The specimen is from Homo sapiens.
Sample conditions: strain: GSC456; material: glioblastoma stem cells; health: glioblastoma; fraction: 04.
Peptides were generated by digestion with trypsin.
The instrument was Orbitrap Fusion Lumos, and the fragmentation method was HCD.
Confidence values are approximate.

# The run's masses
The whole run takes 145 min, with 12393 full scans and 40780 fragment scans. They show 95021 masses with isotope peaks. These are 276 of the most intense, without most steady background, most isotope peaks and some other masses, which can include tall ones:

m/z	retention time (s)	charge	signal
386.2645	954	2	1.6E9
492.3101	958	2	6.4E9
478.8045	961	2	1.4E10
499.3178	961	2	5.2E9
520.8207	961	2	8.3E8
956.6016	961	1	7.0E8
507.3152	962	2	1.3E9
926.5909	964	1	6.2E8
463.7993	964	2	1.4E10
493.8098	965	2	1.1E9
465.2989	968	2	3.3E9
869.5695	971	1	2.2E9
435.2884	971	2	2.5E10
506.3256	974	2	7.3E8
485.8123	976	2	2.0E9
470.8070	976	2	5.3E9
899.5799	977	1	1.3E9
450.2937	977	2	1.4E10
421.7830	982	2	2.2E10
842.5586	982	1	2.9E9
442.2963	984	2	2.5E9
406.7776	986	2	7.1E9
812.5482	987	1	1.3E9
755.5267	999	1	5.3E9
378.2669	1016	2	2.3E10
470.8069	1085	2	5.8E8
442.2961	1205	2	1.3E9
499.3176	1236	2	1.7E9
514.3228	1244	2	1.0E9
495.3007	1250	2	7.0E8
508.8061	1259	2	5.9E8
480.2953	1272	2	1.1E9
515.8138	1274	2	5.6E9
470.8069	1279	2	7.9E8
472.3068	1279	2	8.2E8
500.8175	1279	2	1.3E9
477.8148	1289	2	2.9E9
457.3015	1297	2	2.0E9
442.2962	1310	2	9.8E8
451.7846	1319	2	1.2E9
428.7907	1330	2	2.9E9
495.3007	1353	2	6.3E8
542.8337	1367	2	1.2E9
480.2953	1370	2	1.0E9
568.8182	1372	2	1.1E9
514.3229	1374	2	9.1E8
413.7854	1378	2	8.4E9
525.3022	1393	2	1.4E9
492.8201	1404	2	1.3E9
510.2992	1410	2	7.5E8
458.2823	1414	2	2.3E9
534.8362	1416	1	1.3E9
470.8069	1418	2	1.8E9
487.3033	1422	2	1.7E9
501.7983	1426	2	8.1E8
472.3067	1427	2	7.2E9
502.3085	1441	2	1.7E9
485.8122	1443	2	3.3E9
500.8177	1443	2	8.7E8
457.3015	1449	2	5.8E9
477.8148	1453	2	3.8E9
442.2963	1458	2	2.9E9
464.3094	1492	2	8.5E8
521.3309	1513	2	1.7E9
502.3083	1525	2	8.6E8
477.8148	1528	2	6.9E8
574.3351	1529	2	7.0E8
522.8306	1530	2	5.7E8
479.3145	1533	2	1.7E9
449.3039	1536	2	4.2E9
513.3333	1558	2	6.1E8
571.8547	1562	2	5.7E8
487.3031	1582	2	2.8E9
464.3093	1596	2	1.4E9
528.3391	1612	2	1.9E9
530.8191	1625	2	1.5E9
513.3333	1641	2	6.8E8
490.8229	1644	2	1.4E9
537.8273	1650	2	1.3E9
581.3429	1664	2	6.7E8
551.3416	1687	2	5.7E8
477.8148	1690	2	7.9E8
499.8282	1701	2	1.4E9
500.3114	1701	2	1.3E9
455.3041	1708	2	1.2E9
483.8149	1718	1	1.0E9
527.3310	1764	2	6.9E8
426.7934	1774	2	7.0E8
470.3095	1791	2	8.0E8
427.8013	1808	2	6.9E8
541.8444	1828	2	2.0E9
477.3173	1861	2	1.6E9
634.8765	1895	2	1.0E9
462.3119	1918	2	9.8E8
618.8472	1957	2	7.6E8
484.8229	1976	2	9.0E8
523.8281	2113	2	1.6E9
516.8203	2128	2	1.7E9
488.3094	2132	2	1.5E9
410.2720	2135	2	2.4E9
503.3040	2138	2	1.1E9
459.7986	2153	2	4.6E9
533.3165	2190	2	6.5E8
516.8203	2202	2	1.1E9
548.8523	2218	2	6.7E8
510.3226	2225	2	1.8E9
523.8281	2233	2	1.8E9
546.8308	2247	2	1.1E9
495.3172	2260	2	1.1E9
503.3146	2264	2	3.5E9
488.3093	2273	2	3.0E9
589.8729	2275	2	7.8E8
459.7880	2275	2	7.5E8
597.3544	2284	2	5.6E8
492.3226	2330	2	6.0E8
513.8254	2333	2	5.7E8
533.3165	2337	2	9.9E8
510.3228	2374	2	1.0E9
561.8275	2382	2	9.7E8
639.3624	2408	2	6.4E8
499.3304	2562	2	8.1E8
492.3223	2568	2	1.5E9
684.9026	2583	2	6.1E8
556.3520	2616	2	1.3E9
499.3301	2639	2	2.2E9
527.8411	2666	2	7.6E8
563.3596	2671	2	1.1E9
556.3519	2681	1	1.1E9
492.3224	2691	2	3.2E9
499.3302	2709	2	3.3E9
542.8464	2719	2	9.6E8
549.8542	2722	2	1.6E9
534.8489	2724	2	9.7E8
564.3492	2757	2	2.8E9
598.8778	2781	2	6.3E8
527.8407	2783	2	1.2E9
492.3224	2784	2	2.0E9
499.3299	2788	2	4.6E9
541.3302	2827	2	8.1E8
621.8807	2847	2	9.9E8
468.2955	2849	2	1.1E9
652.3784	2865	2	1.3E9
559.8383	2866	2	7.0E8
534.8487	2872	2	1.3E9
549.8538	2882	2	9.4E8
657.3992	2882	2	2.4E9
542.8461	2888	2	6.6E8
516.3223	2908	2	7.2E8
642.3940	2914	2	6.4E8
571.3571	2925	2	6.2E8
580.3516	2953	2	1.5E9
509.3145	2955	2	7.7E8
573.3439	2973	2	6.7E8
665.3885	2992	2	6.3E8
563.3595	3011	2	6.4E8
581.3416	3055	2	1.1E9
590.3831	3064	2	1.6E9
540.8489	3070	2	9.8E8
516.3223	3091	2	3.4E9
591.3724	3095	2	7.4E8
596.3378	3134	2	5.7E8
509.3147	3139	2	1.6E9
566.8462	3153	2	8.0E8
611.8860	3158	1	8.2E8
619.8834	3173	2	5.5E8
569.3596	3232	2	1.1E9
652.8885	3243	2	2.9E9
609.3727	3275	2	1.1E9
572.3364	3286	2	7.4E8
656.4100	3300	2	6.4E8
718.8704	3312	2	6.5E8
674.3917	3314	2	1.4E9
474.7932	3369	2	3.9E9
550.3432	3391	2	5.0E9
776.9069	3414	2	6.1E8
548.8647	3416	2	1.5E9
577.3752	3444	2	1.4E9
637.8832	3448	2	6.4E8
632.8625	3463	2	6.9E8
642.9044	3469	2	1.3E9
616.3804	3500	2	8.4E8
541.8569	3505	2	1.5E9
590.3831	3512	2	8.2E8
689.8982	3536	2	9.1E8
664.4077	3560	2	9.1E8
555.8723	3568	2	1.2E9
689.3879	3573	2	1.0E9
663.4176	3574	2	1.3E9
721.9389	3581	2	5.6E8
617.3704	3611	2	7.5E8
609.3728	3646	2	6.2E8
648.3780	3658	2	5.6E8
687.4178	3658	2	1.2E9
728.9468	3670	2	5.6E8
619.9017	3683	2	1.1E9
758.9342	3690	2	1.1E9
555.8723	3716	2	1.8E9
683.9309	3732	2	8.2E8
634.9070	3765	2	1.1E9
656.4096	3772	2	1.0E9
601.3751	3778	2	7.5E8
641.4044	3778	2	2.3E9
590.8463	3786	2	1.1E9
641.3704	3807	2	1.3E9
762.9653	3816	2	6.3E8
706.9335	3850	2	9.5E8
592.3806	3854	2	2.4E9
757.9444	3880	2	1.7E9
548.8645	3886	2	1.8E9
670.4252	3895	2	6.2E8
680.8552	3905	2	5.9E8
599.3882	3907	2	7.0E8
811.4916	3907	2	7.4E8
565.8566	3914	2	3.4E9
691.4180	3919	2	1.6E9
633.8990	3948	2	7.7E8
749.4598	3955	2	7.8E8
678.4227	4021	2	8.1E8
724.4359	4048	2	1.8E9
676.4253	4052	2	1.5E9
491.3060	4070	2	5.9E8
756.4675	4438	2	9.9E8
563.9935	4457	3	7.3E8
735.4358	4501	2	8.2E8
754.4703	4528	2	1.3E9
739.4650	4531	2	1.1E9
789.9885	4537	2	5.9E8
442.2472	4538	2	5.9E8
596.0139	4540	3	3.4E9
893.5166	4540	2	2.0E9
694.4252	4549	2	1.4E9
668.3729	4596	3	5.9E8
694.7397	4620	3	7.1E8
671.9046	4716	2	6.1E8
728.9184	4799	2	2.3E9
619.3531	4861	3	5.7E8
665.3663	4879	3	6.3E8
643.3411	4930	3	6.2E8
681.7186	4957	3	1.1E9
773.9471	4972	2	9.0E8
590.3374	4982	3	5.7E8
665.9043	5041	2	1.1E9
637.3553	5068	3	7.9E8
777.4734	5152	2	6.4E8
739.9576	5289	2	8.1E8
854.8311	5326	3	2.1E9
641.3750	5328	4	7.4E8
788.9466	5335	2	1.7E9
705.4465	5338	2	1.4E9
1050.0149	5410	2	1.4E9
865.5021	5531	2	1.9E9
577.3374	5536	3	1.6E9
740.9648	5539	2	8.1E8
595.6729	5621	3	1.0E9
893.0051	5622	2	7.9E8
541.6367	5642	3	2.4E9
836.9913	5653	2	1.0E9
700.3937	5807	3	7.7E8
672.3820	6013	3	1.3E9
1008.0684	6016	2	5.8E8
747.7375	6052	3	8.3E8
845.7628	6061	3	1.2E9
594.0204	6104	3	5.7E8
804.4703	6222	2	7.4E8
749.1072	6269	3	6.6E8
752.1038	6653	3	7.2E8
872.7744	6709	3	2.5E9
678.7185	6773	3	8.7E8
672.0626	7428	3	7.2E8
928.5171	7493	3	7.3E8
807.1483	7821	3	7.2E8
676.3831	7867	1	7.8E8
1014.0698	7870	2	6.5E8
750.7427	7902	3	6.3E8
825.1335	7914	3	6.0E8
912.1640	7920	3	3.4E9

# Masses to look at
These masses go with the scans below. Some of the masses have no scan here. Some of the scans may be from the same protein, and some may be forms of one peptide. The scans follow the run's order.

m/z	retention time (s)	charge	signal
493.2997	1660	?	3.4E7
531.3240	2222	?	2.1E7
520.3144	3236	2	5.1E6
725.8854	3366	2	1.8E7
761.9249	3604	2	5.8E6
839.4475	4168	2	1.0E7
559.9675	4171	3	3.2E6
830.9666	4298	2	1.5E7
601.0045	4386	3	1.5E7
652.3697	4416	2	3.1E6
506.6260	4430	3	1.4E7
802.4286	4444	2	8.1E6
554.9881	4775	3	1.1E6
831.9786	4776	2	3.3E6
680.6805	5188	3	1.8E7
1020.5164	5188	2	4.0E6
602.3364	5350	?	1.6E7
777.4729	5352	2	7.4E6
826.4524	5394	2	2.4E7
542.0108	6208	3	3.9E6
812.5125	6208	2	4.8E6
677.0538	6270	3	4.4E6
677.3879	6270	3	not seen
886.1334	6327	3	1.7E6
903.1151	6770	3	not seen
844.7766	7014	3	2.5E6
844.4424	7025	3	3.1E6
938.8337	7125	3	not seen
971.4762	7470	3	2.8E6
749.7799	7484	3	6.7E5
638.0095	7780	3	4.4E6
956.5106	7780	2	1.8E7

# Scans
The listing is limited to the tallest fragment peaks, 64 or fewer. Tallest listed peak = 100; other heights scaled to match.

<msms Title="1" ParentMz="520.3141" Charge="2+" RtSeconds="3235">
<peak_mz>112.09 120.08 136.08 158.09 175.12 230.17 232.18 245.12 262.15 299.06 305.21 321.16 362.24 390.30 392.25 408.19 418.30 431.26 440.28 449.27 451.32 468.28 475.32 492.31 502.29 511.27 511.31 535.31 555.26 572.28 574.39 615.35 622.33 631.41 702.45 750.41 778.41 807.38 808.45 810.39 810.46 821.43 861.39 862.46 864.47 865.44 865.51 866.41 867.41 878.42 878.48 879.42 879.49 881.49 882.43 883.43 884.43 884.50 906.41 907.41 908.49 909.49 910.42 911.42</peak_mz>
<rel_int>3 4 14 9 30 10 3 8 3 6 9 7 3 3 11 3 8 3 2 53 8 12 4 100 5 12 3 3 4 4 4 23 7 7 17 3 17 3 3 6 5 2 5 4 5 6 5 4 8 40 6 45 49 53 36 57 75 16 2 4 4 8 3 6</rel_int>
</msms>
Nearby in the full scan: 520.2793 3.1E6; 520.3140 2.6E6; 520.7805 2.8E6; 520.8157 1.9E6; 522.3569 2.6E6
Best hit: [TMTpro]-GLVGYAR, probability 30%; or [TMTpro]-GLVGAYR, probability 20%
Identified fragments (first sequence): 175.12 y1, 136.08 Y immonium, 305.21 tag ion, 158.09 y1-NH3, 631.41 b4, 865.51 b6, 574.39 b3, 475.32 b2, 112.09 R-NH3 immonium, 511.31 precursor-H2O++, 362.24 b1

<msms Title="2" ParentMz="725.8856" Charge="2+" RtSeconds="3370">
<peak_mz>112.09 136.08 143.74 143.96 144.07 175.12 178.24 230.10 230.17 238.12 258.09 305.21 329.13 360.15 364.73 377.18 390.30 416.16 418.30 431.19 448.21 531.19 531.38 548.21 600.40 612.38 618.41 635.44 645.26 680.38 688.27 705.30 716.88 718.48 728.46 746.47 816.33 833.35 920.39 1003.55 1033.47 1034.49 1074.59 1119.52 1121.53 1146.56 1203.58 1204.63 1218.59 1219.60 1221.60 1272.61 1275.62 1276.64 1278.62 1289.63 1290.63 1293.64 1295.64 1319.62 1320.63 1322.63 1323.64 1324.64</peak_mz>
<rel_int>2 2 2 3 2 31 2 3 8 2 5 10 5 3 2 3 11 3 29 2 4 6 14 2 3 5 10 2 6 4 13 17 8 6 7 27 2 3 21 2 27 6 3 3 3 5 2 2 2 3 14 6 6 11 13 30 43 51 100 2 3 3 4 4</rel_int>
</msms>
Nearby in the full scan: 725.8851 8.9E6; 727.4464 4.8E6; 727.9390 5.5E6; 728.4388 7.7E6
Best hit: [TMTpro]-LLSQPC[Carbamidomethyl]ASDR, probability 99%
Identified fragments: 175.12 y1, 418.30 b1, 1033.47 y9, 746.47 b4, 920.39 y8, 705.30 y6, 531.38 b2, 688.27 y6-NH3, 390.30 a1, 305.21 tag ion, 618.41 b3, 716.88 precursor-H2O++, 728.46 b4-H2O, 531.19 PC[Carbamidomethyl]ASD internal, 718.48 a4, 329.13 PC[Carbamidomethyl]A internal, 448.21 y4, 360.15 y3-NH3, 600.40 b3-H2O, 377.18 y3, 416.16 PC[Carbamidomethyl]AS internal, 833.35 y7, 1074.59 b7, 112.09 R-NH3 immonium, 431.19 y4-NH3, 1003.55 b6, 816.33 y7-NH3

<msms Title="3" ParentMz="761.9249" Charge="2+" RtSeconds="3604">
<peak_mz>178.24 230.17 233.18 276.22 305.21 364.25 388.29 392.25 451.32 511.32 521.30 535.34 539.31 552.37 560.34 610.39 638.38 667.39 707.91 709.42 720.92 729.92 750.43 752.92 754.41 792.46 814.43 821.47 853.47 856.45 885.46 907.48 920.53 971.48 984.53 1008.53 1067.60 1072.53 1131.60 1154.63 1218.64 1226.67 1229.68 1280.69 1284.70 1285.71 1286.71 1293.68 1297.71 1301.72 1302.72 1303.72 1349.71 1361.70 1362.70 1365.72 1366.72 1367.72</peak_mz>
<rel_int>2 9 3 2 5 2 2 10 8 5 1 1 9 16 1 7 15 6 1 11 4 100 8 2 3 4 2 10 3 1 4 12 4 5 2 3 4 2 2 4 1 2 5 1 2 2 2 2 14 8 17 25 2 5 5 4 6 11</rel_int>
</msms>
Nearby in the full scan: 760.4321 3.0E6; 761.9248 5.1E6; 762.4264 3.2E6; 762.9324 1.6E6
Best hit: [TMTpro]-SFVAM[Oxidation]DTK[TMTpro], probability 99%
Identified fragments: 729.92 precursor-CH4SO++, 552.37 y2, 638.38 b3, 907.48 b6-CH4SO, 709.42 b4, 821.47 y5-CH4SO, 392.25 b1, 539.31 b2, 451.32 y1, 750.43 y4-CH4SO, 610.39 a3, 667.39 y3, 511.32 a2, 971.48 b6, 305.21 tag ion, 920.53 y6-CH4SO, 885.46 y5, 1067.60 y7-CH4SO, 792.46 b5-CH4SO, 1008.53 b7-CH4SO, 814.43 y4, 752.92 precursor-H2O++, 984.53 y6, 364.25 a1, 1131.60 y7, 1072.53 b7, 535.34 y2-NH3, 856.45 b5, 521.30 b2-H2O

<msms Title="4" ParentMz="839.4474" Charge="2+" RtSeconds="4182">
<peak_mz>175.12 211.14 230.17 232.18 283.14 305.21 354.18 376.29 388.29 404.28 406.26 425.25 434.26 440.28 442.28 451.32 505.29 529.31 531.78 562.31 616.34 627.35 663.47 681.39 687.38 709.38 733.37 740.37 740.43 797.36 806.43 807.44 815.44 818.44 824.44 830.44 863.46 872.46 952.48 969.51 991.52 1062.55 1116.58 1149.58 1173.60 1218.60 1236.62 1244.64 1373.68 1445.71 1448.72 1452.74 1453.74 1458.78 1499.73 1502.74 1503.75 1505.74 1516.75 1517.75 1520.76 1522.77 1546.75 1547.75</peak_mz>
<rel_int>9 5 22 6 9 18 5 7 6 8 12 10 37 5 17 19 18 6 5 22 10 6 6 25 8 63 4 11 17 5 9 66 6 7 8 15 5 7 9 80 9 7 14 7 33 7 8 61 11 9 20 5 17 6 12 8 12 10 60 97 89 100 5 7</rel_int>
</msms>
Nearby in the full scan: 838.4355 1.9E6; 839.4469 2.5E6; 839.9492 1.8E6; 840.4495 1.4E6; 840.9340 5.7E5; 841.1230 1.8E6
Best hit: [TMTpro]-EAGFPGQASSPLGR, probability 99%
Identified fragments: 969.51 y10, 709.38 b4, 1244.64 y13, 434.26 b1, 1173.60 y12, 681.39 a4, 562.31 b3, 505.29 b2, 305.21 tag ion, 442.28 y4, 830.44 precursor-H2O++, 1116.58 y11, 406.26 a1, 425.25 y4-NH3, 616.34 y6, 991.52 b7, 952.48 y10-NH3, 283.14 PGQ internal, 175.12 y1, 806.43 b5, 687.38 y7, 1236.62 b10, 1149.58 b9, 872.46 y9, 1218.60 b10-H2O, 1062.55 b8, 529.31 y5, 815.44 y8, 354.18 PGQA internal, 863.46 b6

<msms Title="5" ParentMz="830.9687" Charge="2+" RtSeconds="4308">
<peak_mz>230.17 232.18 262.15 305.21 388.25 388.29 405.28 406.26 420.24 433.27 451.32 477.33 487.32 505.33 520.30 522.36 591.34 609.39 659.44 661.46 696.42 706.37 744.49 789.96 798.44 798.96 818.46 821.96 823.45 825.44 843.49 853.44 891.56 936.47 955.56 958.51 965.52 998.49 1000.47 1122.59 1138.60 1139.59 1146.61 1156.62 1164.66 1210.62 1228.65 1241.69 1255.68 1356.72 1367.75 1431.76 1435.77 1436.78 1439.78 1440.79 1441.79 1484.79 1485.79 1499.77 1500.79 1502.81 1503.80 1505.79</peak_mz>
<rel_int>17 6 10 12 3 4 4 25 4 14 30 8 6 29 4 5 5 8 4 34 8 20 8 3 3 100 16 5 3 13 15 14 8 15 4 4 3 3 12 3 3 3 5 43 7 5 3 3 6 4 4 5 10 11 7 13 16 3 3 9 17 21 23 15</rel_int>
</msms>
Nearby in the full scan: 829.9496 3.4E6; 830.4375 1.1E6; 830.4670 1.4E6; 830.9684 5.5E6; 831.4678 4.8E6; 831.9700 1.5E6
Best hit: [TMTpro]-QSADFM[Oxidation]PLK[TMTpro], probability 99%
Identified fragments: 798.96 precursor-CH4SO++, 661.46 y3, 451.32 y1, 706.37 b4, 936.47 b6-CH4SO, 433.27 b1, 853.44 b5, 825.44 a5, 305.21 tag ion, 1000.47 b6, 744.49 y4-CH4SO, 891.56 y5-CH4SO, 1164.66 y8-CH4SO, 821.96 precursor-H2O++, 1210.62 b8, 591.34 b3, 1146.61 b8-CH4SO, 955.56 y5, 520.30 b2, 405.28 a1, 1228.65 y8

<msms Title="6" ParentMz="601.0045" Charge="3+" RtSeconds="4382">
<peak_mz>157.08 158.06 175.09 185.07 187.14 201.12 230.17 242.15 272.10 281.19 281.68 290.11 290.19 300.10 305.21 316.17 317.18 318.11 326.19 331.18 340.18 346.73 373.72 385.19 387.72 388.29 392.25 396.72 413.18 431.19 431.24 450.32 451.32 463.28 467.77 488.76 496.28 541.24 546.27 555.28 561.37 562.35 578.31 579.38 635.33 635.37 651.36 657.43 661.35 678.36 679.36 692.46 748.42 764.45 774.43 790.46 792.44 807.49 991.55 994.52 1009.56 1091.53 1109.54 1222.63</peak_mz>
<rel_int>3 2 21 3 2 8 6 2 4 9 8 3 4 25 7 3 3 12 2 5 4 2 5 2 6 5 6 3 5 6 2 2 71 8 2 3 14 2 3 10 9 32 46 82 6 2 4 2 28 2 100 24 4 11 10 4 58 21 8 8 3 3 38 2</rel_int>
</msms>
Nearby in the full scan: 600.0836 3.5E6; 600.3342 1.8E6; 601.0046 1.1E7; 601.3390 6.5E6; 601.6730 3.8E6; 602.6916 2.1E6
Best hit: none found

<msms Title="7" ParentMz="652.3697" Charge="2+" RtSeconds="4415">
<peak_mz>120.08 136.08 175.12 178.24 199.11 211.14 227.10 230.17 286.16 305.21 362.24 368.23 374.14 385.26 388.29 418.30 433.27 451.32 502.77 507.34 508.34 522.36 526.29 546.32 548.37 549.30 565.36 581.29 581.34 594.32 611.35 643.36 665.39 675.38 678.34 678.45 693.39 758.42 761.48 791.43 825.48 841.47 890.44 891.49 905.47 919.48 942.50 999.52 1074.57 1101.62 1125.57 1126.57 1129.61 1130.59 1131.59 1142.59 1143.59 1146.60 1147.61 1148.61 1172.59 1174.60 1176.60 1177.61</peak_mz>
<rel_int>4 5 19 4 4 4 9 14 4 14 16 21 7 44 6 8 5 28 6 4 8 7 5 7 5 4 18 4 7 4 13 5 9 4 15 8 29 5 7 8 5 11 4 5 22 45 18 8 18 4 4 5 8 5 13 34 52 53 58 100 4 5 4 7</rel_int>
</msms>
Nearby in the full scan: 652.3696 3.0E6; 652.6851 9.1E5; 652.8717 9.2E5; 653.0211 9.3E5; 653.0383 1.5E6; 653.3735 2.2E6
Best hit: [TMTpro]-GPSFPEPLR, probability 99%
Identified fragments: 919.48 b6, 385.26 y3, 693.39 b4, 368.23 y3-NH3, 175.12 y1, 942.50 y8, 362.24 b1, 305.21 tag ion, 611.35 y5, 665.39 a4, 1129.61 b8, 546.32 b3, 891.49 a6, 643.36 precursor-H2O++, 758.42 y6, 120.08 F immonium, 594.32 y5-NH3, 1101.62 a8, 675.38 b4-H2O

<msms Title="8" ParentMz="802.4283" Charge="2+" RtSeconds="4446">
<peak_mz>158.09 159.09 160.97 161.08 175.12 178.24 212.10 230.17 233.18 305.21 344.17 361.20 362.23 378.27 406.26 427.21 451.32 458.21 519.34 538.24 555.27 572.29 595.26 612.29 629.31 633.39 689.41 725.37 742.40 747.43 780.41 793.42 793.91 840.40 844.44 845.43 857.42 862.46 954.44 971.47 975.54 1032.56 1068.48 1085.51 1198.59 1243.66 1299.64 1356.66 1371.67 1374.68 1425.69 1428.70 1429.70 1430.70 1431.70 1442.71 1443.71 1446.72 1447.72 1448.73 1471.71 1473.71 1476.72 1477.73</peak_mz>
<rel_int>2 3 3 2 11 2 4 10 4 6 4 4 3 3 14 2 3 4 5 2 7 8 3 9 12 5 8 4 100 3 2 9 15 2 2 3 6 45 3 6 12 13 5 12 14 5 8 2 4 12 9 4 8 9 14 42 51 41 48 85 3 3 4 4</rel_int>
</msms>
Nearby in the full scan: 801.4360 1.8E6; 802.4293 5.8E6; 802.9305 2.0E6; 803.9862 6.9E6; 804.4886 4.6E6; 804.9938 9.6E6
Best hit: [TMTpro]-TLNNDLGPNWR, probability 99%
Identified fragments: 742.40 y6, 862.46 b5, 793.91 precursor-NH3++, 406.26 b1, 1198.59 y10, 1032.56 b7, 975.54 b6, 1085.51 y9, 629.31 y5, 175.12 y1, 612.29 y5-NH3, 793.42 precursor-H2O++, 572.29 y4, 555.27 y4-NH3, 971.47 y8, 305.21 tag ion, 857.42 y7, 1243.66 b9, 519.34 b2, 1068.48 y9-NH3, 633.39 b3, 361.20 y2, 212.10 PN internal, 344.17 y2-NH3, 458.21 y3-NH3, 725.37 y6-NH3, 378.27 a1, 845.43 b5-NH3, 747.43 b4, 954.44 y8-NH3, 159.09 W immonium, 840.40 y7-NH3, 844.44 b5-H2O, 158.09 y1-NH3

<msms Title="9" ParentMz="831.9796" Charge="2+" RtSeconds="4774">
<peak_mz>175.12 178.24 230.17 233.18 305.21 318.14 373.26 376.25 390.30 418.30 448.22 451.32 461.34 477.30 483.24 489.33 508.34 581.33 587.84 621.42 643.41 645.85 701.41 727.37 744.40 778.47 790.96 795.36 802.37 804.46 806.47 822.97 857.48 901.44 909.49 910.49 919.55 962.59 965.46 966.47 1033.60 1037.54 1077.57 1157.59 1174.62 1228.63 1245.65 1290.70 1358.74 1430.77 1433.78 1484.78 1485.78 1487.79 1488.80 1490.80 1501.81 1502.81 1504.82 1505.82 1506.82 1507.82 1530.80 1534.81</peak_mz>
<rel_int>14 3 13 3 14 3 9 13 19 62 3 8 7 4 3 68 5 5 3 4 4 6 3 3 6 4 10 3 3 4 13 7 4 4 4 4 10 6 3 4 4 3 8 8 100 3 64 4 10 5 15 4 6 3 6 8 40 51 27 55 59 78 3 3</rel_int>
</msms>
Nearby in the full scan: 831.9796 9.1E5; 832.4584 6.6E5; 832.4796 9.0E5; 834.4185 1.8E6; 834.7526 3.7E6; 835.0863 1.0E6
Best hit: [TMTpro]-LAPGYINQEVVR, probability 99%
Identified fragments: 1174.62 y10, 489.33 b2, 1245.65 y11, 418.30 b1, 390.30 a1, 175.12 y1, 305.21 tag ion, 806.47 b5, 919.55 b6, 373.26 y3, 1077.57 y9, 1157.59 y10-NH3, 822.97 precursor-H2O++, 461.34 a2, 744.40 y6, 1290.70 b9, 857.48 y7, 1033.60 b7, 643.41 b4, 727.37 y6-NH3, 1228.63 y11-NH3, 448.22 GYIN internal, 318.14 PGY internal

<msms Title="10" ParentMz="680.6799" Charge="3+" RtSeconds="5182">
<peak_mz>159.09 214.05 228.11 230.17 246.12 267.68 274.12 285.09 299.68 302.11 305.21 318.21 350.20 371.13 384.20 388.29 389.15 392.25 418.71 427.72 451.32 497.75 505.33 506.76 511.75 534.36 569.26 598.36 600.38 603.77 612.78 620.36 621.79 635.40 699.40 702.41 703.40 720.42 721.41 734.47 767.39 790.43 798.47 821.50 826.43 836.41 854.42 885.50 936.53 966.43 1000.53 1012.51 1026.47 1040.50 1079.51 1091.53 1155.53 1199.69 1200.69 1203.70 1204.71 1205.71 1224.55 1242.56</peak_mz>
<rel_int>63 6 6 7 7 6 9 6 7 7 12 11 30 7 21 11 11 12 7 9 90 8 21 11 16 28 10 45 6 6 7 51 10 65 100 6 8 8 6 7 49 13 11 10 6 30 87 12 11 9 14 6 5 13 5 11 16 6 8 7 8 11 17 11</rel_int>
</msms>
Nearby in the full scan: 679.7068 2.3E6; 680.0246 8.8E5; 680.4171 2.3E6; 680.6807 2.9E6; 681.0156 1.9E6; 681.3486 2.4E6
Best hit: [TMTpro]-SIDM[Oxidation]SWDSVTM[Oxidation]K[TMTpro], probability 99%
Identified fragments: 699.40 y3, 451.32 y1, 854.42 b5, 635.40 y3-CH4SO, 159.09 W immonium, 620.36 b3, 767.39 b4, 598.36 y2, 350.20 y3++, 836.41 b5-H2O, 534.36 y2-CH4SO, 505.33 b2, 1224.55 b8-H2O, 1155.53 b7, 1000.53 y6, 790.43 b5-CH4SO, 1040.50 b6, 392.25 b1, 885.50 y5, 305.21 tag ion, 936.53 y6-CH4SO, 318.21 y3-CH4SO++, 1242.56 b8, 389.15 SWD internal, 798.47 y4, 1091.53 b7-CH4SO, 821.50 y5-CH4SO, 274.12 SW internal, 703.40 b4-CH4SO, 299.68 y2++, 302.11 WD internal, 246.12 SW-CO internal, 371.13 SWD-H2O internal, 734.47 y4-CH4SO, 826.43 a5, 1012.51 a6, 267.68 y2-CH4SO++

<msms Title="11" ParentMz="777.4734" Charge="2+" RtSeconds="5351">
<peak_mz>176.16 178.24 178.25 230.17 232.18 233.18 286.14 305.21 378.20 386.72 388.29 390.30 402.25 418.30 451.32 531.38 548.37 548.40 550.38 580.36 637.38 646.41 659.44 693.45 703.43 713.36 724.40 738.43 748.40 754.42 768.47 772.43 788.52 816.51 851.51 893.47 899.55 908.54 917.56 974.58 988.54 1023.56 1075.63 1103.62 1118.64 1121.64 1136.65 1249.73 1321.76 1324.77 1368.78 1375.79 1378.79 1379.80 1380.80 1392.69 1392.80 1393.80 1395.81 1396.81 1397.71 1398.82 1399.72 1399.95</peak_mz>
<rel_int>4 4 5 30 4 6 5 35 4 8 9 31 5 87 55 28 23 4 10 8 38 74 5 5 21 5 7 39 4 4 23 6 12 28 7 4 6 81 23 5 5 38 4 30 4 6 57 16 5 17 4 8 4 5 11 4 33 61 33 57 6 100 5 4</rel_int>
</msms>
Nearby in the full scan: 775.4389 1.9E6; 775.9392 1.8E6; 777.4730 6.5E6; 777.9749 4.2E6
Best hit: [TMTpro]-IIDGLTGEK[TMTpro], probability 99%
Identified fragments: 418.30 b1, 908.54 y6, 646.41 b3, 1136.65 y8, 451.32 y1, 738.43 y4, 1023.56 y7, 637.38 y3, 305.21 tag ion, 390.30 a1, 1103.62 b8, 816.51 b5, 531.38 b2, 917.56 b6, 768.47 precursor-H2O++, 703.43 b4, 788.52 a5, 580.36 y2, 851.51 y5, 899.55 b6-H2O, 974.58 b7, 286.14 IDG internal, 1075.63 a8, 1118.64 y8-H2O

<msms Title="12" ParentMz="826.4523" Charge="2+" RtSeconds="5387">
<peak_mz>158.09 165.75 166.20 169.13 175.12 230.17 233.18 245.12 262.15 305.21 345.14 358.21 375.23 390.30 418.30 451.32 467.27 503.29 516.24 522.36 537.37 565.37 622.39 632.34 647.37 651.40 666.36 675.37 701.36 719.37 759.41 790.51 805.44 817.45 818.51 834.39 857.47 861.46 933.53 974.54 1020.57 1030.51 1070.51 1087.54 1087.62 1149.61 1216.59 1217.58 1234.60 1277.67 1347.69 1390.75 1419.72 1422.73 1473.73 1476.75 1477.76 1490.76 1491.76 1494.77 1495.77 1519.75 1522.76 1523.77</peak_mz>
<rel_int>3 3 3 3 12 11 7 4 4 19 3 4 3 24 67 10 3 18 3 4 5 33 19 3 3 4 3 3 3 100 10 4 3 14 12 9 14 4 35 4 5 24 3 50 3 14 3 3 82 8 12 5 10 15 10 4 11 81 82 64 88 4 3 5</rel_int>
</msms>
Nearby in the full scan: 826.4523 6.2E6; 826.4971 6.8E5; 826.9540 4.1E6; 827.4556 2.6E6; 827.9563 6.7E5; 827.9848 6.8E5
Best hit: [TMTpro]-LFGPVDSEQLSR, probability 99%
Identified fragments: 719.37 y6, 1234.60 y11, 418.30 b1, 1087.54 y10, 933.53 b6, 565.37 b2, 390.30 a1, 1030.51 y9, 622.39 b3, 305.21 tag ion, 503.29 y4, 1149.61 b8, 817.45 precursor-H2O++, 175.12 y1, 818.51 b5, 834.39 y7, 1277.67 b9, 537.37 a2, 1390.75 b10, 1020.57 b7, 245.12 y2-NH3, 790.51 a5, 358.21 y3-NH3, 262.15 y2, 158.09 y1-NH3, 345.14 SEQ internal, 1217.58 y11-NH3, 701.36 y6-H2O, 1070.51 y10-NH3, 1216.59 y11-H2O, 375.23 y3, 632.34 y5

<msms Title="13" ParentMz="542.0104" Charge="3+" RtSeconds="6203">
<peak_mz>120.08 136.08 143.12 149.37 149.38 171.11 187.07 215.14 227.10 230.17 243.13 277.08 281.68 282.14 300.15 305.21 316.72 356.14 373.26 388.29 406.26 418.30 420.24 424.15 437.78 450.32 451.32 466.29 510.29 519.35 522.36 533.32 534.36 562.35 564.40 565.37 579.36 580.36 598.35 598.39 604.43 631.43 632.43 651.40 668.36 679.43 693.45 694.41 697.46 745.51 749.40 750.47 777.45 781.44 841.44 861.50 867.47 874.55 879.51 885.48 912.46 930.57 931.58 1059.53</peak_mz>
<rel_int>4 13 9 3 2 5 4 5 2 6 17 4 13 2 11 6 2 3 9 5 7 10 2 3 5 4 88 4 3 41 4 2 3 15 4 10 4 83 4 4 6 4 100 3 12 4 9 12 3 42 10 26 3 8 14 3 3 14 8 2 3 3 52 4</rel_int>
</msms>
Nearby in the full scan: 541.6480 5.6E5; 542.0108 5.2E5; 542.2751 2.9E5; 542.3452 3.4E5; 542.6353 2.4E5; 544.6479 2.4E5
Best hit: [TMTpro]-TLILEGLEK[TMTpro], probability 99%
Identified fragments: 632.43 b3, 451.32 y1, 580.36 y2, 931.58 b6, 745.51 b4, 519.35 b2, 750.47 y4, 243.13 LE internal, 562.35 y2-H2O, 874.55 b5, 281.68 y2-H2O++, 300.15 LEG internal, 143.12 GL-CO internal, 693.45 y3, 879.51 y5, 406.26 b1, 604.43 a3, 305.21 tag ion, 215.14 LE-CO internal, 171.11 GL internal, 187.07 EG internal, 861.50 y5-H2O, 282.14 LEG-H2O internal

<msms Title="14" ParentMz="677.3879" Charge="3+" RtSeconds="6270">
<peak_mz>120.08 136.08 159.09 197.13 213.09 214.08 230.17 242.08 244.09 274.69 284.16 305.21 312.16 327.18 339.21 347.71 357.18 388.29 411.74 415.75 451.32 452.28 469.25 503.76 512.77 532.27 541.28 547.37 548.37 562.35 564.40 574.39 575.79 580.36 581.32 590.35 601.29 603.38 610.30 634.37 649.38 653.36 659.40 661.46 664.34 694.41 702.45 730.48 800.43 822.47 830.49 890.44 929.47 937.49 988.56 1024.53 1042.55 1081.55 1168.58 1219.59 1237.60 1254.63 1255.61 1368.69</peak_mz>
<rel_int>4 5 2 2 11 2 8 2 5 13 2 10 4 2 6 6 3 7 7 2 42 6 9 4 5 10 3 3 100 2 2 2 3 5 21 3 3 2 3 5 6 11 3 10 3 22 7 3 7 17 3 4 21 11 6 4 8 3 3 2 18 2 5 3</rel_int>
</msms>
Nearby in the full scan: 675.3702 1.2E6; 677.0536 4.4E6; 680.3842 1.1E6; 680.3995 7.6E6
Best hit: [TMTpro]-FELQDSGSSLLPK[TMTpro] selected as M+1, probability 99%
Identified fragments: 548.37 y2, 451.32 y1, 694.41 b3, 581.32 b2, 1237.60 b9-H2O, 822.47 b4, 274.69 y2++, 937.49 b5, 661.46 y3, 305.21 tag ion, 452.28 b1, 1255.61 b9, 244.09 QD internal, 120.08 F immonium, 1024.53 b6, 1081.55 b7, 1368.69 b10, 357.18 LQD internal, 1168.58 b8

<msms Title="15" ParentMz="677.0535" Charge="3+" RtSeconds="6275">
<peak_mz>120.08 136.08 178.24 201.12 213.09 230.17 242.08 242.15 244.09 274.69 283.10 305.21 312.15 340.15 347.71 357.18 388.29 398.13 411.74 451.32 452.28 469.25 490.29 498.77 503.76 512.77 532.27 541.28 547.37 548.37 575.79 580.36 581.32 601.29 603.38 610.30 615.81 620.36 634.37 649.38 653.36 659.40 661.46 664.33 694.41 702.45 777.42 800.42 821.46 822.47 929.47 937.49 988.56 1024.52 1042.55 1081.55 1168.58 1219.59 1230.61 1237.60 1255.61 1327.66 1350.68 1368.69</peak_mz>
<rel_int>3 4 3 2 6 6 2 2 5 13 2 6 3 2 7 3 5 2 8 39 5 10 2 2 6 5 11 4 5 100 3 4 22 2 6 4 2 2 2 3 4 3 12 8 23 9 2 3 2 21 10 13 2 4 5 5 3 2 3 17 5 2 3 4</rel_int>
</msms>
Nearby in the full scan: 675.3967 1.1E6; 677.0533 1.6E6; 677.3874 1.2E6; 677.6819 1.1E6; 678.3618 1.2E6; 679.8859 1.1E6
Best hit: [TMTpro]-FELQDSGSSLLPK[TMTpro], probability 99%
Identified fragments: 548.37 y2, 451.32 y1, 694.41 b3, 581.32 b2, 822.47 b4, 1237.60 b9-H2O, 274.69 y2++, 937.49 b5, 661.46 y3, 305.21 tag ion, 1255.61 b9, 1081.55 b7, 452.28 b1, 244.09 QD internal, 1368.69 b10, 1024.52 b6, 120.08 F immonium, 1168.58 b8, 357.18 LQD internal, 1350.68 b10-H2O, 201.12 SL internal, 242.15 LQ internal

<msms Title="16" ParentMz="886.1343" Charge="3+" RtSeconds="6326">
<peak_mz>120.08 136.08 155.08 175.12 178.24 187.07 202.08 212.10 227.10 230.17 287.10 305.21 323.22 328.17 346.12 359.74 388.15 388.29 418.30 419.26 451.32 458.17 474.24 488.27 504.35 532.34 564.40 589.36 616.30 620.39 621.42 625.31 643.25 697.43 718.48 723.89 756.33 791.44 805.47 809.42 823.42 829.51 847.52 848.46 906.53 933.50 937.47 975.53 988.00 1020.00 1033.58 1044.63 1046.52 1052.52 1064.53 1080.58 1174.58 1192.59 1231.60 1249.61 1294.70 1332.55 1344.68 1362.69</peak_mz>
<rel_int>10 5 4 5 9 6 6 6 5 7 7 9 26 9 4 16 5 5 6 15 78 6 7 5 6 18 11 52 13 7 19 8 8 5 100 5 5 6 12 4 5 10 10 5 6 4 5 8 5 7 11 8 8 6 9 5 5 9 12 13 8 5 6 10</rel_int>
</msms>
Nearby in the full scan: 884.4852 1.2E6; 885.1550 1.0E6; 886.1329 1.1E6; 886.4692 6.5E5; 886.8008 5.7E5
Best hit: [TMTpro]-NIGW[Oxidation]GTDQGIGGFGEEPGIK[TMTpro], probability 90%
Identified fragments: 718.48 y4, 451.32 y1, 589.36 b3, 621.42 y3, 532.34 b2, 359.74 y4++, 419.26 b1, 1249.61 b9, 1231.60 b9-H2O, 564.40 y2, 1033.58 y7, 847.52 y5, 120.08 F immonium, 1362.69 b10, 829.51 y5-H2O, 1064.53 b7, 1192.59 b8, 305.21 tag ion, 1294.70 y10, 1046.52 b7-H2O, 1344.68 b10-H2O, 791.44 b4, 187.07 GE internal, 504.35 a2, 848.46 b5, 1174.58 b8-H2O, 227.10 EP internal, 155.08 PG internal

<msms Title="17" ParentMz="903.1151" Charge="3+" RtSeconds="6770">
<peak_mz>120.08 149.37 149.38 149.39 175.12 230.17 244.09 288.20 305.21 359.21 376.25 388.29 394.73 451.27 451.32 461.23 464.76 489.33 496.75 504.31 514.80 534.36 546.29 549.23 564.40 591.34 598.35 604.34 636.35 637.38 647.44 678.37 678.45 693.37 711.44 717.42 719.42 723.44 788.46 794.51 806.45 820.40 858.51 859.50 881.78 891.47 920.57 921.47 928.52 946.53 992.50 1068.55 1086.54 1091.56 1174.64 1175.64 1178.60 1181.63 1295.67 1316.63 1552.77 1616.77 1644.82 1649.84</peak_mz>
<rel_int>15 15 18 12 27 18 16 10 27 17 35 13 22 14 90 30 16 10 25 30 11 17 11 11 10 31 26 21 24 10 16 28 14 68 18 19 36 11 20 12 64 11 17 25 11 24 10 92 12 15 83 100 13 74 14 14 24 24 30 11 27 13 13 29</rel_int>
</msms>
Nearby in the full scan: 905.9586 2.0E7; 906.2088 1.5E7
Best hit: [TMTpro]-AQSSQDAVSSM[Oxidation]NLFDLGGQYLR, probability 99%
Identified fragments: 1068.55 y9, 992.50 b7, 1091.56 b8, 693.37 y6, 806.45 y7, 376.25 b1, 591.34 b3, 1295.67 y11, 504.31 b2, 678.37 b4, 305.21 tag ion, 1552.77 y14-CH4SO, 175.12 y1, 1181.63 y10, 1178.60 b9, 636.35 y5, 244.09 QD internal, 120.08 F immonium, 451.27 y3, 1616.77 y14, 881.78 precursor-CH4SO+++, 288.20 y2
Apparently also in the isolation window: [TMTpro]-NGQLAASVETAGDSELFLM[Oxidation]K[TMTpro] (3+), giving 451.32 y1, 598.35 y2, 604.34 b3, 711.44 y3, 717.42 b4, 788.46 b5, 858.51 y4, 859.50 b6, 946.53 b7, 1174.64 b9

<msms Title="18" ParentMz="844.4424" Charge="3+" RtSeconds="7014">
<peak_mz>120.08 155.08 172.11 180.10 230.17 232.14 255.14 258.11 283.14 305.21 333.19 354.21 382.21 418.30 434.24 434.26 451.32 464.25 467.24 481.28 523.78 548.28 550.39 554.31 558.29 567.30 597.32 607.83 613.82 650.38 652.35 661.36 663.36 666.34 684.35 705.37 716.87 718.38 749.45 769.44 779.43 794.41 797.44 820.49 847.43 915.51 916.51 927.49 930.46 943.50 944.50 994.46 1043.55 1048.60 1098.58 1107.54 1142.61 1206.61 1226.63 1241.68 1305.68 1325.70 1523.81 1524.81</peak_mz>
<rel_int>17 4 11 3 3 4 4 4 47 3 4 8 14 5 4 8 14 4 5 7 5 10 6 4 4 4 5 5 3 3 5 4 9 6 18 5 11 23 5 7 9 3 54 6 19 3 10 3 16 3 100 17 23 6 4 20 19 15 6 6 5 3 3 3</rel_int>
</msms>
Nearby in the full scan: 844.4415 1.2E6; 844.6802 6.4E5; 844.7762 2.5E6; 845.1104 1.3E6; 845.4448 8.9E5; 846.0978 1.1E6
Best hit: [TMTpro]-EYSLFPGQVVIM[Oxidation]EGINTTGR, probability 99%
Identified fragments: 944.50 b5, 797.44 b4, 283.14 PGQ internal, 1043.55 y10-CH4SO, 718.38 y7, 1107.54 y10, 1142.61 y11-CH4SO, 847.43 y8, 684.35 b3, 994.46 y9, 120.08 F immonium, 930.46 y9-CH4SO, 1206.61 y11, 382.21 PGQV internal, 916.51 a5, 548.28 y5, 779.43 b4-H2O, 434.26 b1, 769.44 a4, 481.28 PGQVV internal, 666.34 b3-H2O, 1226.63 b8, 1241.68 y12-CH4SO, 597.32 b2, 1305.68 y12, 333.19 y3, 155.08 PG internal, 661.36 y6, 434.24 y4, 232.14 y2, 1098.58 b7, 794.41 y15++, 1524.81 y15-CH4SO M+1, 305.21 tag ion, 1523.81 y15-CH4SO, 1325.70 b9

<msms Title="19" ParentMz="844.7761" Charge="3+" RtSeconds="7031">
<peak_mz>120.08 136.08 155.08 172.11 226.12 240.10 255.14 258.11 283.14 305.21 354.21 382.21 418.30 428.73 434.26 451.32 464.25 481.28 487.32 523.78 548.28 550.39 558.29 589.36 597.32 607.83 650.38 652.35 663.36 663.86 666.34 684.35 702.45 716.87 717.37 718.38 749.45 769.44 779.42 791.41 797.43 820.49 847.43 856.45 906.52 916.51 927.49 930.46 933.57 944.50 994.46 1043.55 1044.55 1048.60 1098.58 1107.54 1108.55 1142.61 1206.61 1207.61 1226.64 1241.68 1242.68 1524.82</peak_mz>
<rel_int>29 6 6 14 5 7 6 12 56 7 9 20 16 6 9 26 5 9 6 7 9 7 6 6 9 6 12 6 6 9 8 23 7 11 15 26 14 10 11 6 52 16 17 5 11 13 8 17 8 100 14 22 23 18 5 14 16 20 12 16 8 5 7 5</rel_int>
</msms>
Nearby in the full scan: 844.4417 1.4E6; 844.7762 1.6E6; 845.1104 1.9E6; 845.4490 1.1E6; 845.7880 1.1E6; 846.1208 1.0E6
Best hit: [TMTpro]-EYSLFPGQVVIM[Oxidation]EGINTTGR selected as M+1, probability 99%
Identified fragments: 944.50 b5, 283.14 PGQ internal, 797.43 b4, 120.08 F immonium, 718.38 y7, 684.35 b3, 1044.55 y10-CH4SO M+1, 1043.55 y10-CH4SO, 382.21 PGQV internal, 1142.61 y11-CH4SO, 847.43 y8, 930.46 y9-CH4SO, 1207.61 y11 M+1, 1108.55 y10 M+1, 717.37 y13++, 994.46 y9, 1107.54 y10, 916.51 a5, 1206.61 y11, 779.42 b4-H2O, 769.44 a4, 548.28 y5, 434.26 b1, 597.32 b2, 481.28 PGQVV internal, 1226.64 b8, 666.34 b3-H2O, 1242.68 y12-CH4SO M+1, 305.21 tag ion, 155.08 PG internal, 136.08 Y immonium, 1098.58 b7, 1241.68 y12-CH4SO

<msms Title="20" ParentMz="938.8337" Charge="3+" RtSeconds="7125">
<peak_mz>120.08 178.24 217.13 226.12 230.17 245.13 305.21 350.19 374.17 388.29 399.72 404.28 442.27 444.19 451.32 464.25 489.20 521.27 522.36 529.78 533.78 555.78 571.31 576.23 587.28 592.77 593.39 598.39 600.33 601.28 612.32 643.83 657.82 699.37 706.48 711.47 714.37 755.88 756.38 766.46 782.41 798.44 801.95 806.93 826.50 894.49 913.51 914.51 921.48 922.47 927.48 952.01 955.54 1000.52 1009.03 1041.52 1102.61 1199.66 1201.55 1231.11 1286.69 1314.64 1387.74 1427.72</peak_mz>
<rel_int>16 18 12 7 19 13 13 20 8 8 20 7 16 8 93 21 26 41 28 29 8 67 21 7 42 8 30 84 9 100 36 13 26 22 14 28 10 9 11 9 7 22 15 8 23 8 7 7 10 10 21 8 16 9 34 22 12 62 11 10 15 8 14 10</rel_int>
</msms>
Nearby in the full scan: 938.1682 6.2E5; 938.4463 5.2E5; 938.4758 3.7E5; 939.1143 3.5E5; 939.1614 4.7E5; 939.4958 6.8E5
Best hit: [TMTpro]-HEQVENC[Carbamidomethyl]LLTSPFEDIFK[TMTpro], probability 90%
Identified fragments: 601.28 b7++, 451.32 y1, 598.39 y2, 1199.66 y7, 521.27 b6++, 711.47 y3, 489.20 PFED internal, 657.82 b8++, 826.50 y4, 798.44 b4, 699.37 b3, 1041.52 b6, 464.25 b5++, 571.31 b2, 927.48 b5, 350.19 b3++, 399.72 b4++, 955.54 y5, 120.08 F immonium, 442.27 b1, 1286.69 y8, 1387.74 y9, 305.21 tag ion, 245.13 PF internal, 1102.61 y6, 217.13 PF-CO internal, 756.38 b10-H2O++ M+1, 1201.55 b7, 714.37 b9++, 1427.72 b9, 755.88 b10-H2O++, 600.33 y7++, 592.77 b7-NH3++, 1314.64 b8, 374.17 PFE internal

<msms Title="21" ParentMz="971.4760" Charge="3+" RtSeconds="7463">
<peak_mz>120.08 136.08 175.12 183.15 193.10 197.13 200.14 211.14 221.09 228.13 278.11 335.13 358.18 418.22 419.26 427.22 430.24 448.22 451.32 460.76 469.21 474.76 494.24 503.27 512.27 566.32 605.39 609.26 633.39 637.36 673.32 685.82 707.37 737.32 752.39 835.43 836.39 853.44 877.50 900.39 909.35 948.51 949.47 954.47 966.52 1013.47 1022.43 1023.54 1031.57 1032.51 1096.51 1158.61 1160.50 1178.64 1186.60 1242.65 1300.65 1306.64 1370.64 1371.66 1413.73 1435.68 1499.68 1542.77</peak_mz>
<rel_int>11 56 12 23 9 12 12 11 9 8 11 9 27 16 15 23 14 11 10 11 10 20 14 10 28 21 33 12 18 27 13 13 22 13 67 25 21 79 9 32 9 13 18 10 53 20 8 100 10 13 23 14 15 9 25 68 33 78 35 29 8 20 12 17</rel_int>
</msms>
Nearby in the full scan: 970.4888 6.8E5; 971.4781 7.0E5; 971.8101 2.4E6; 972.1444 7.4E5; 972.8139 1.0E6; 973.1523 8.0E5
Best hit: [TMTpro]-NFADTLGYNIEPIM[Oxidation]LYQDM[Oxidation]TAR, probability 99%
Identified fragments: 1023.54 b7, 853.44 b5, 1306.64 y11-CH4SO, 752.39 b4, 136.08 Y immonium, 966.52 b6, 1370.64 y11, 1300.65 b9, 900.39 y7, 637.36 b3, 358.18 PIM[Oxidation] internal, 1186.60 b8, 835.43 b5-H2O, 1096.51 y9-CH4SO, 183.15 PI-CO internal, 566.32 b2, 836.39 y7-CH4SO, 1435.68 y12-CH4SO, 1013.47 y8, 949.47 y8-CH4SO, 1542.77 b11, 1160.50 y9, 419.26 b1, 494.24 y4, 1158.61 a8, 430.24 y4-CH4SO, 737.32 y6, 673.32 y6-CH4SO, 685.82 y11++, 948.51 b6-H2O, 609.26 y5, 1499.68 y12, 175.12 y1, 200.14 NI-CO internal, 211.14 PI internal, 278.11 YN internal, 448.22 LGYN internal, 120.08 F immonium, 193.10 GY-CO internal, 335.13 GYN internal, 221.09 GY internal, 228.13 NI internal, 1413.73 b10

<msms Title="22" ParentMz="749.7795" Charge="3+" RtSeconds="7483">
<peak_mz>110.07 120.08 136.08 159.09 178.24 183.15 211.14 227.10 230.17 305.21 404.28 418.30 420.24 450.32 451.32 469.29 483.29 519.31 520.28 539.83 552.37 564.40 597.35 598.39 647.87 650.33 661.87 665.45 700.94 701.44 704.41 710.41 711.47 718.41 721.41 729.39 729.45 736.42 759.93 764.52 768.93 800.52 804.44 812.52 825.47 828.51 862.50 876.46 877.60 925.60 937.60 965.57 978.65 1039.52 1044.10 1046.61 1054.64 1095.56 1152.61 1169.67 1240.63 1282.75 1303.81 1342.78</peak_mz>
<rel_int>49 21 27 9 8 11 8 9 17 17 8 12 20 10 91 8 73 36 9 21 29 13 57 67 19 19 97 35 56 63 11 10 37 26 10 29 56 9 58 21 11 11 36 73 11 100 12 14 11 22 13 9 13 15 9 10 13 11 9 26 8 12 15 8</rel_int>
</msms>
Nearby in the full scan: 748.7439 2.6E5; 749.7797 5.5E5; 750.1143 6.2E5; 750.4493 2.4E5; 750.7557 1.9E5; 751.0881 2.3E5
Best hit: [TMTpro]-DVPLVHLDEITLFK[TMTpro], probability 99%
Identified fragments: 828.51 b5, 661.87 b9++, 451.32 y1, 483.29 b6++, 812.52 y4, 598.39 y2, 759.93 b11-H2O++, 597.35 b8++, 729.45 b4, 110.07 H immonium, 711.47 y3, 519.31 b2, 718.41 b10++, 1169.67 y7, 925.60 y5, 539.83 b7++, 120.08 F immonium, 420.24 b1, 305.21 tag ion, 1054.64 y6, 1282.75 y8, 800.52 a5, 768.93 b11++, 183.15 PL-CO internal, 825.47 b12++, 710.41 y9++, 965.57 b6, 211.14 PL internal

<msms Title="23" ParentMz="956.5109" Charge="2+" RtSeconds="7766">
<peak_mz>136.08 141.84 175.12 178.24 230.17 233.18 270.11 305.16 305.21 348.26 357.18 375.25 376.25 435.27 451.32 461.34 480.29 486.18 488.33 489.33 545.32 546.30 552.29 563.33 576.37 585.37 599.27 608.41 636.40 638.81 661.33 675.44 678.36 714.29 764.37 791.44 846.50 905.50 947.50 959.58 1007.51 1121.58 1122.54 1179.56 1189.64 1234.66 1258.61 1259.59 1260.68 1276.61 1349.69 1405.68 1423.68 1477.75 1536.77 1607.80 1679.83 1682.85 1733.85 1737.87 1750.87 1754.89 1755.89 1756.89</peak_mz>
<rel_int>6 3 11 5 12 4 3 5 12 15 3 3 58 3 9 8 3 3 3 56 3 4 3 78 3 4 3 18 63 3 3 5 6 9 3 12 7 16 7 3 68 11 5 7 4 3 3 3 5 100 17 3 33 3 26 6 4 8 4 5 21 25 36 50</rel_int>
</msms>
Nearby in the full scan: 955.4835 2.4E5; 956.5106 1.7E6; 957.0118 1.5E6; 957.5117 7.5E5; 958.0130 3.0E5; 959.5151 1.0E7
Best hit: [TMTpro]-ALFPGDSEIDQLFR, probability 99%
Identified fragments: 1276.61 y11, 563.33 y4, 1007.51 y8, 636.40 b3, 376.25 b1, 489.33 b2, 1423.68 y12, 1536.77 y13, 608.41 a3, 1349.69 b10, 905.50 b6, 348.26 a1, 791.44 y6, 305.21 tag ion, 1121.58 b8, 175.12 y1, 461.34 a2, 947.50 precursor-H2O++, 1179.56 y10, 678.36 y5, 1122.54 y9, 305.16 y2-NH3, 546.30 y4-NH3, 1259.59 y11-NH3, 1477.75 b11, 545.32 y4-H2O, 357.18 IDQ internal, 599.27 PGDSEI internal, 435.27 y3, 486.18 PGDSE internal, 270.11 PGD internal, 1234.66 b9, 661.33 y5-NH3, 1258.61 y11-H2O, 1405.68 y12-H2O, 638.81 y11++

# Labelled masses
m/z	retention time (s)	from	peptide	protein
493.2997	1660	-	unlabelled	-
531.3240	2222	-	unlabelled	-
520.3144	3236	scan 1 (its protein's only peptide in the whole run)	[TMTpro]-GLVGYAR (only a guess)	RIPOR3, if the peptide is right (rests on one peptide)
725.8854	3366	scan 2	[TMTpro]-LLSQPC[Carbamidomethyl]ASDR	VWA8
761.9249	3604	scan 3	[TMTpro]-SFVAM[Oxidation]DTK[TMTpro]	VWA8
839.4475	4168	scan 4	[TMTpro]-EAGFPGQASSPLGR	COQ8A
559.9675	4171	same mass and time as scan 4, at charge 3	[TMTpro]-EAGFPGQASSPLGR	COQ8A
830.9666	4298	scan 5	[TMTpro]-QSADFM[Oxidation]PLK[TMTpro]	COQ8A
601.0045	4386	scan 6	unlabelled	-
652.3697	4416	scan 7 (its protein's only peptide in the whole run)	[TMTpro]-GPSFPEPLR	UROD (rests on one peptide)
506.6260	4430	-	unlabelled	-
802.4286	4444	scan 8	[TMTpro]-TLNNDLGPNWR	COQ8A
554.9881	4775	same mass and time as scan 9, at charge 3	[TMTpro]-LAPGYINQEVVR	FBXL18
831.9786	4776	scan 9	[TMTpro]-LAPGYINQEVVR	FBXL18
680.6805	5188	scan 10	[TMTpro]-SIDM[Oxidation]SWDSVTM[Oxidation]K[TMTpro]	PUF60
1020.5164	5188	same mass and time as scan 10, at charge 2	[TMTpro]-SIDM[Oxidation]SWDSVTM[Oxidation]K[TMTpro]	PUF60
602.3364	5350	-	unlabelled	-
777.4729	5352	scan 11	[TMTpro]-IIDGLTGEK[TMTpro]	VWA8
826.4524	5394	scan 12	[TMTpro]-LFGPVDSEQLSR	CDKN1A
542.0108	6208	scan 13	[TMTpro]-TLILEGLEK[TMTpro]	VWA8
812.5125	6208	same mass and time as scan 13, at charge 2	[TMTpro]-TLILEGLEK[TMTpro]	VWA8
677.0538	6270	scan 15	[TMTpro]-FELQDSGSSLLPK[TMTpro]	VWA8
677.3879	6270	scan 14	[TMTpro]-FELQDSGSSLLPK[TMTpro] selected as M+1	VWA8
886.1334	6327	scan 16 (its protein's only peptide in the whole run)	[TMTpro]-NIGW[Oxidation]GTDQGIGGFGEEPGIK[TMTpro]	IER3IP1 (rests on one peptide)
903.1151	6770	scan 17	[TMTpro]-AQSSQDAVSSM[Oxidation]NLFDLGGQYLR	PUF60
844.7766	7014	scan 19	[TMTpro]-EYSLFPGQVVIM[Oxidation]EGINTTGR selected as M+1	POLA2
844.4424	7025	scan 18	[TMTpro]-EYSLFPGQVVIM[Oxidation]EGINTTGR	POLA2
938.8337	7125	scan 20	[TMTpro]-HEQVENC[Carbamidomethyl]LLTSPFEDIFK[TMTpro]	POLA2
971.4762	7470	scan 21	[TMTpro]-NFADTLGYNIEPIM[Oxidation]LYQDM[Oxidation]TAR	VWA8
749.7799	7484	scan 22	[TMTpro]-DVPLVHLDEITLFK[TMTpro]	FBXL18
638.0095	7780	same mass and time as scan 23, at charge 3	[TMTpro]-ALFPGDSEIDQLFR	CDK2 (or a close relative)
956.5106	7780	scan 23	[TMTpro]-ALFPGDSEIDQLFR	CDK2 (or a close relative)

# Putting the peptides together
- Scans 2, 3, 11, 13, 14, 15 and 21: 6 peptides of von Willebrand factor A domain-containing protein 8 (VWA8, A3KMH1). These scans cover residues 172-180, 362-374, 411-420, 459-480, 1684-1692 and 1880-1887 of its 1905 residues.
- Scans 4, 5 and 8: 3 peptides of Atypical kinase COQ8A, mitochondrial (COQ8A, Q8NI60). These scans cover residues 127-140, 302-310 and 315-325 of its 647 residues.
- Scans 9 and 22: 2 peptides of F-box/LRR-repeat protein 18 (FBXL18, Q96ME1). These scans cover residues 237-248 and 693-706 of its 718 residues.
- Scans 10 and 17: 2 peptides of Poly(U)-binding-splicing factor PUF60 (PUF60, Q9UHX1). These scans cover residues 157-168 and 277-298 of its 559 residues.
- Scans 18, 19 and 20: 2 peptides of DNA polymerase alpha subunit B (POLA2, Q14181). These scans cover residues 293-312 and 386-403 of its 598 residues.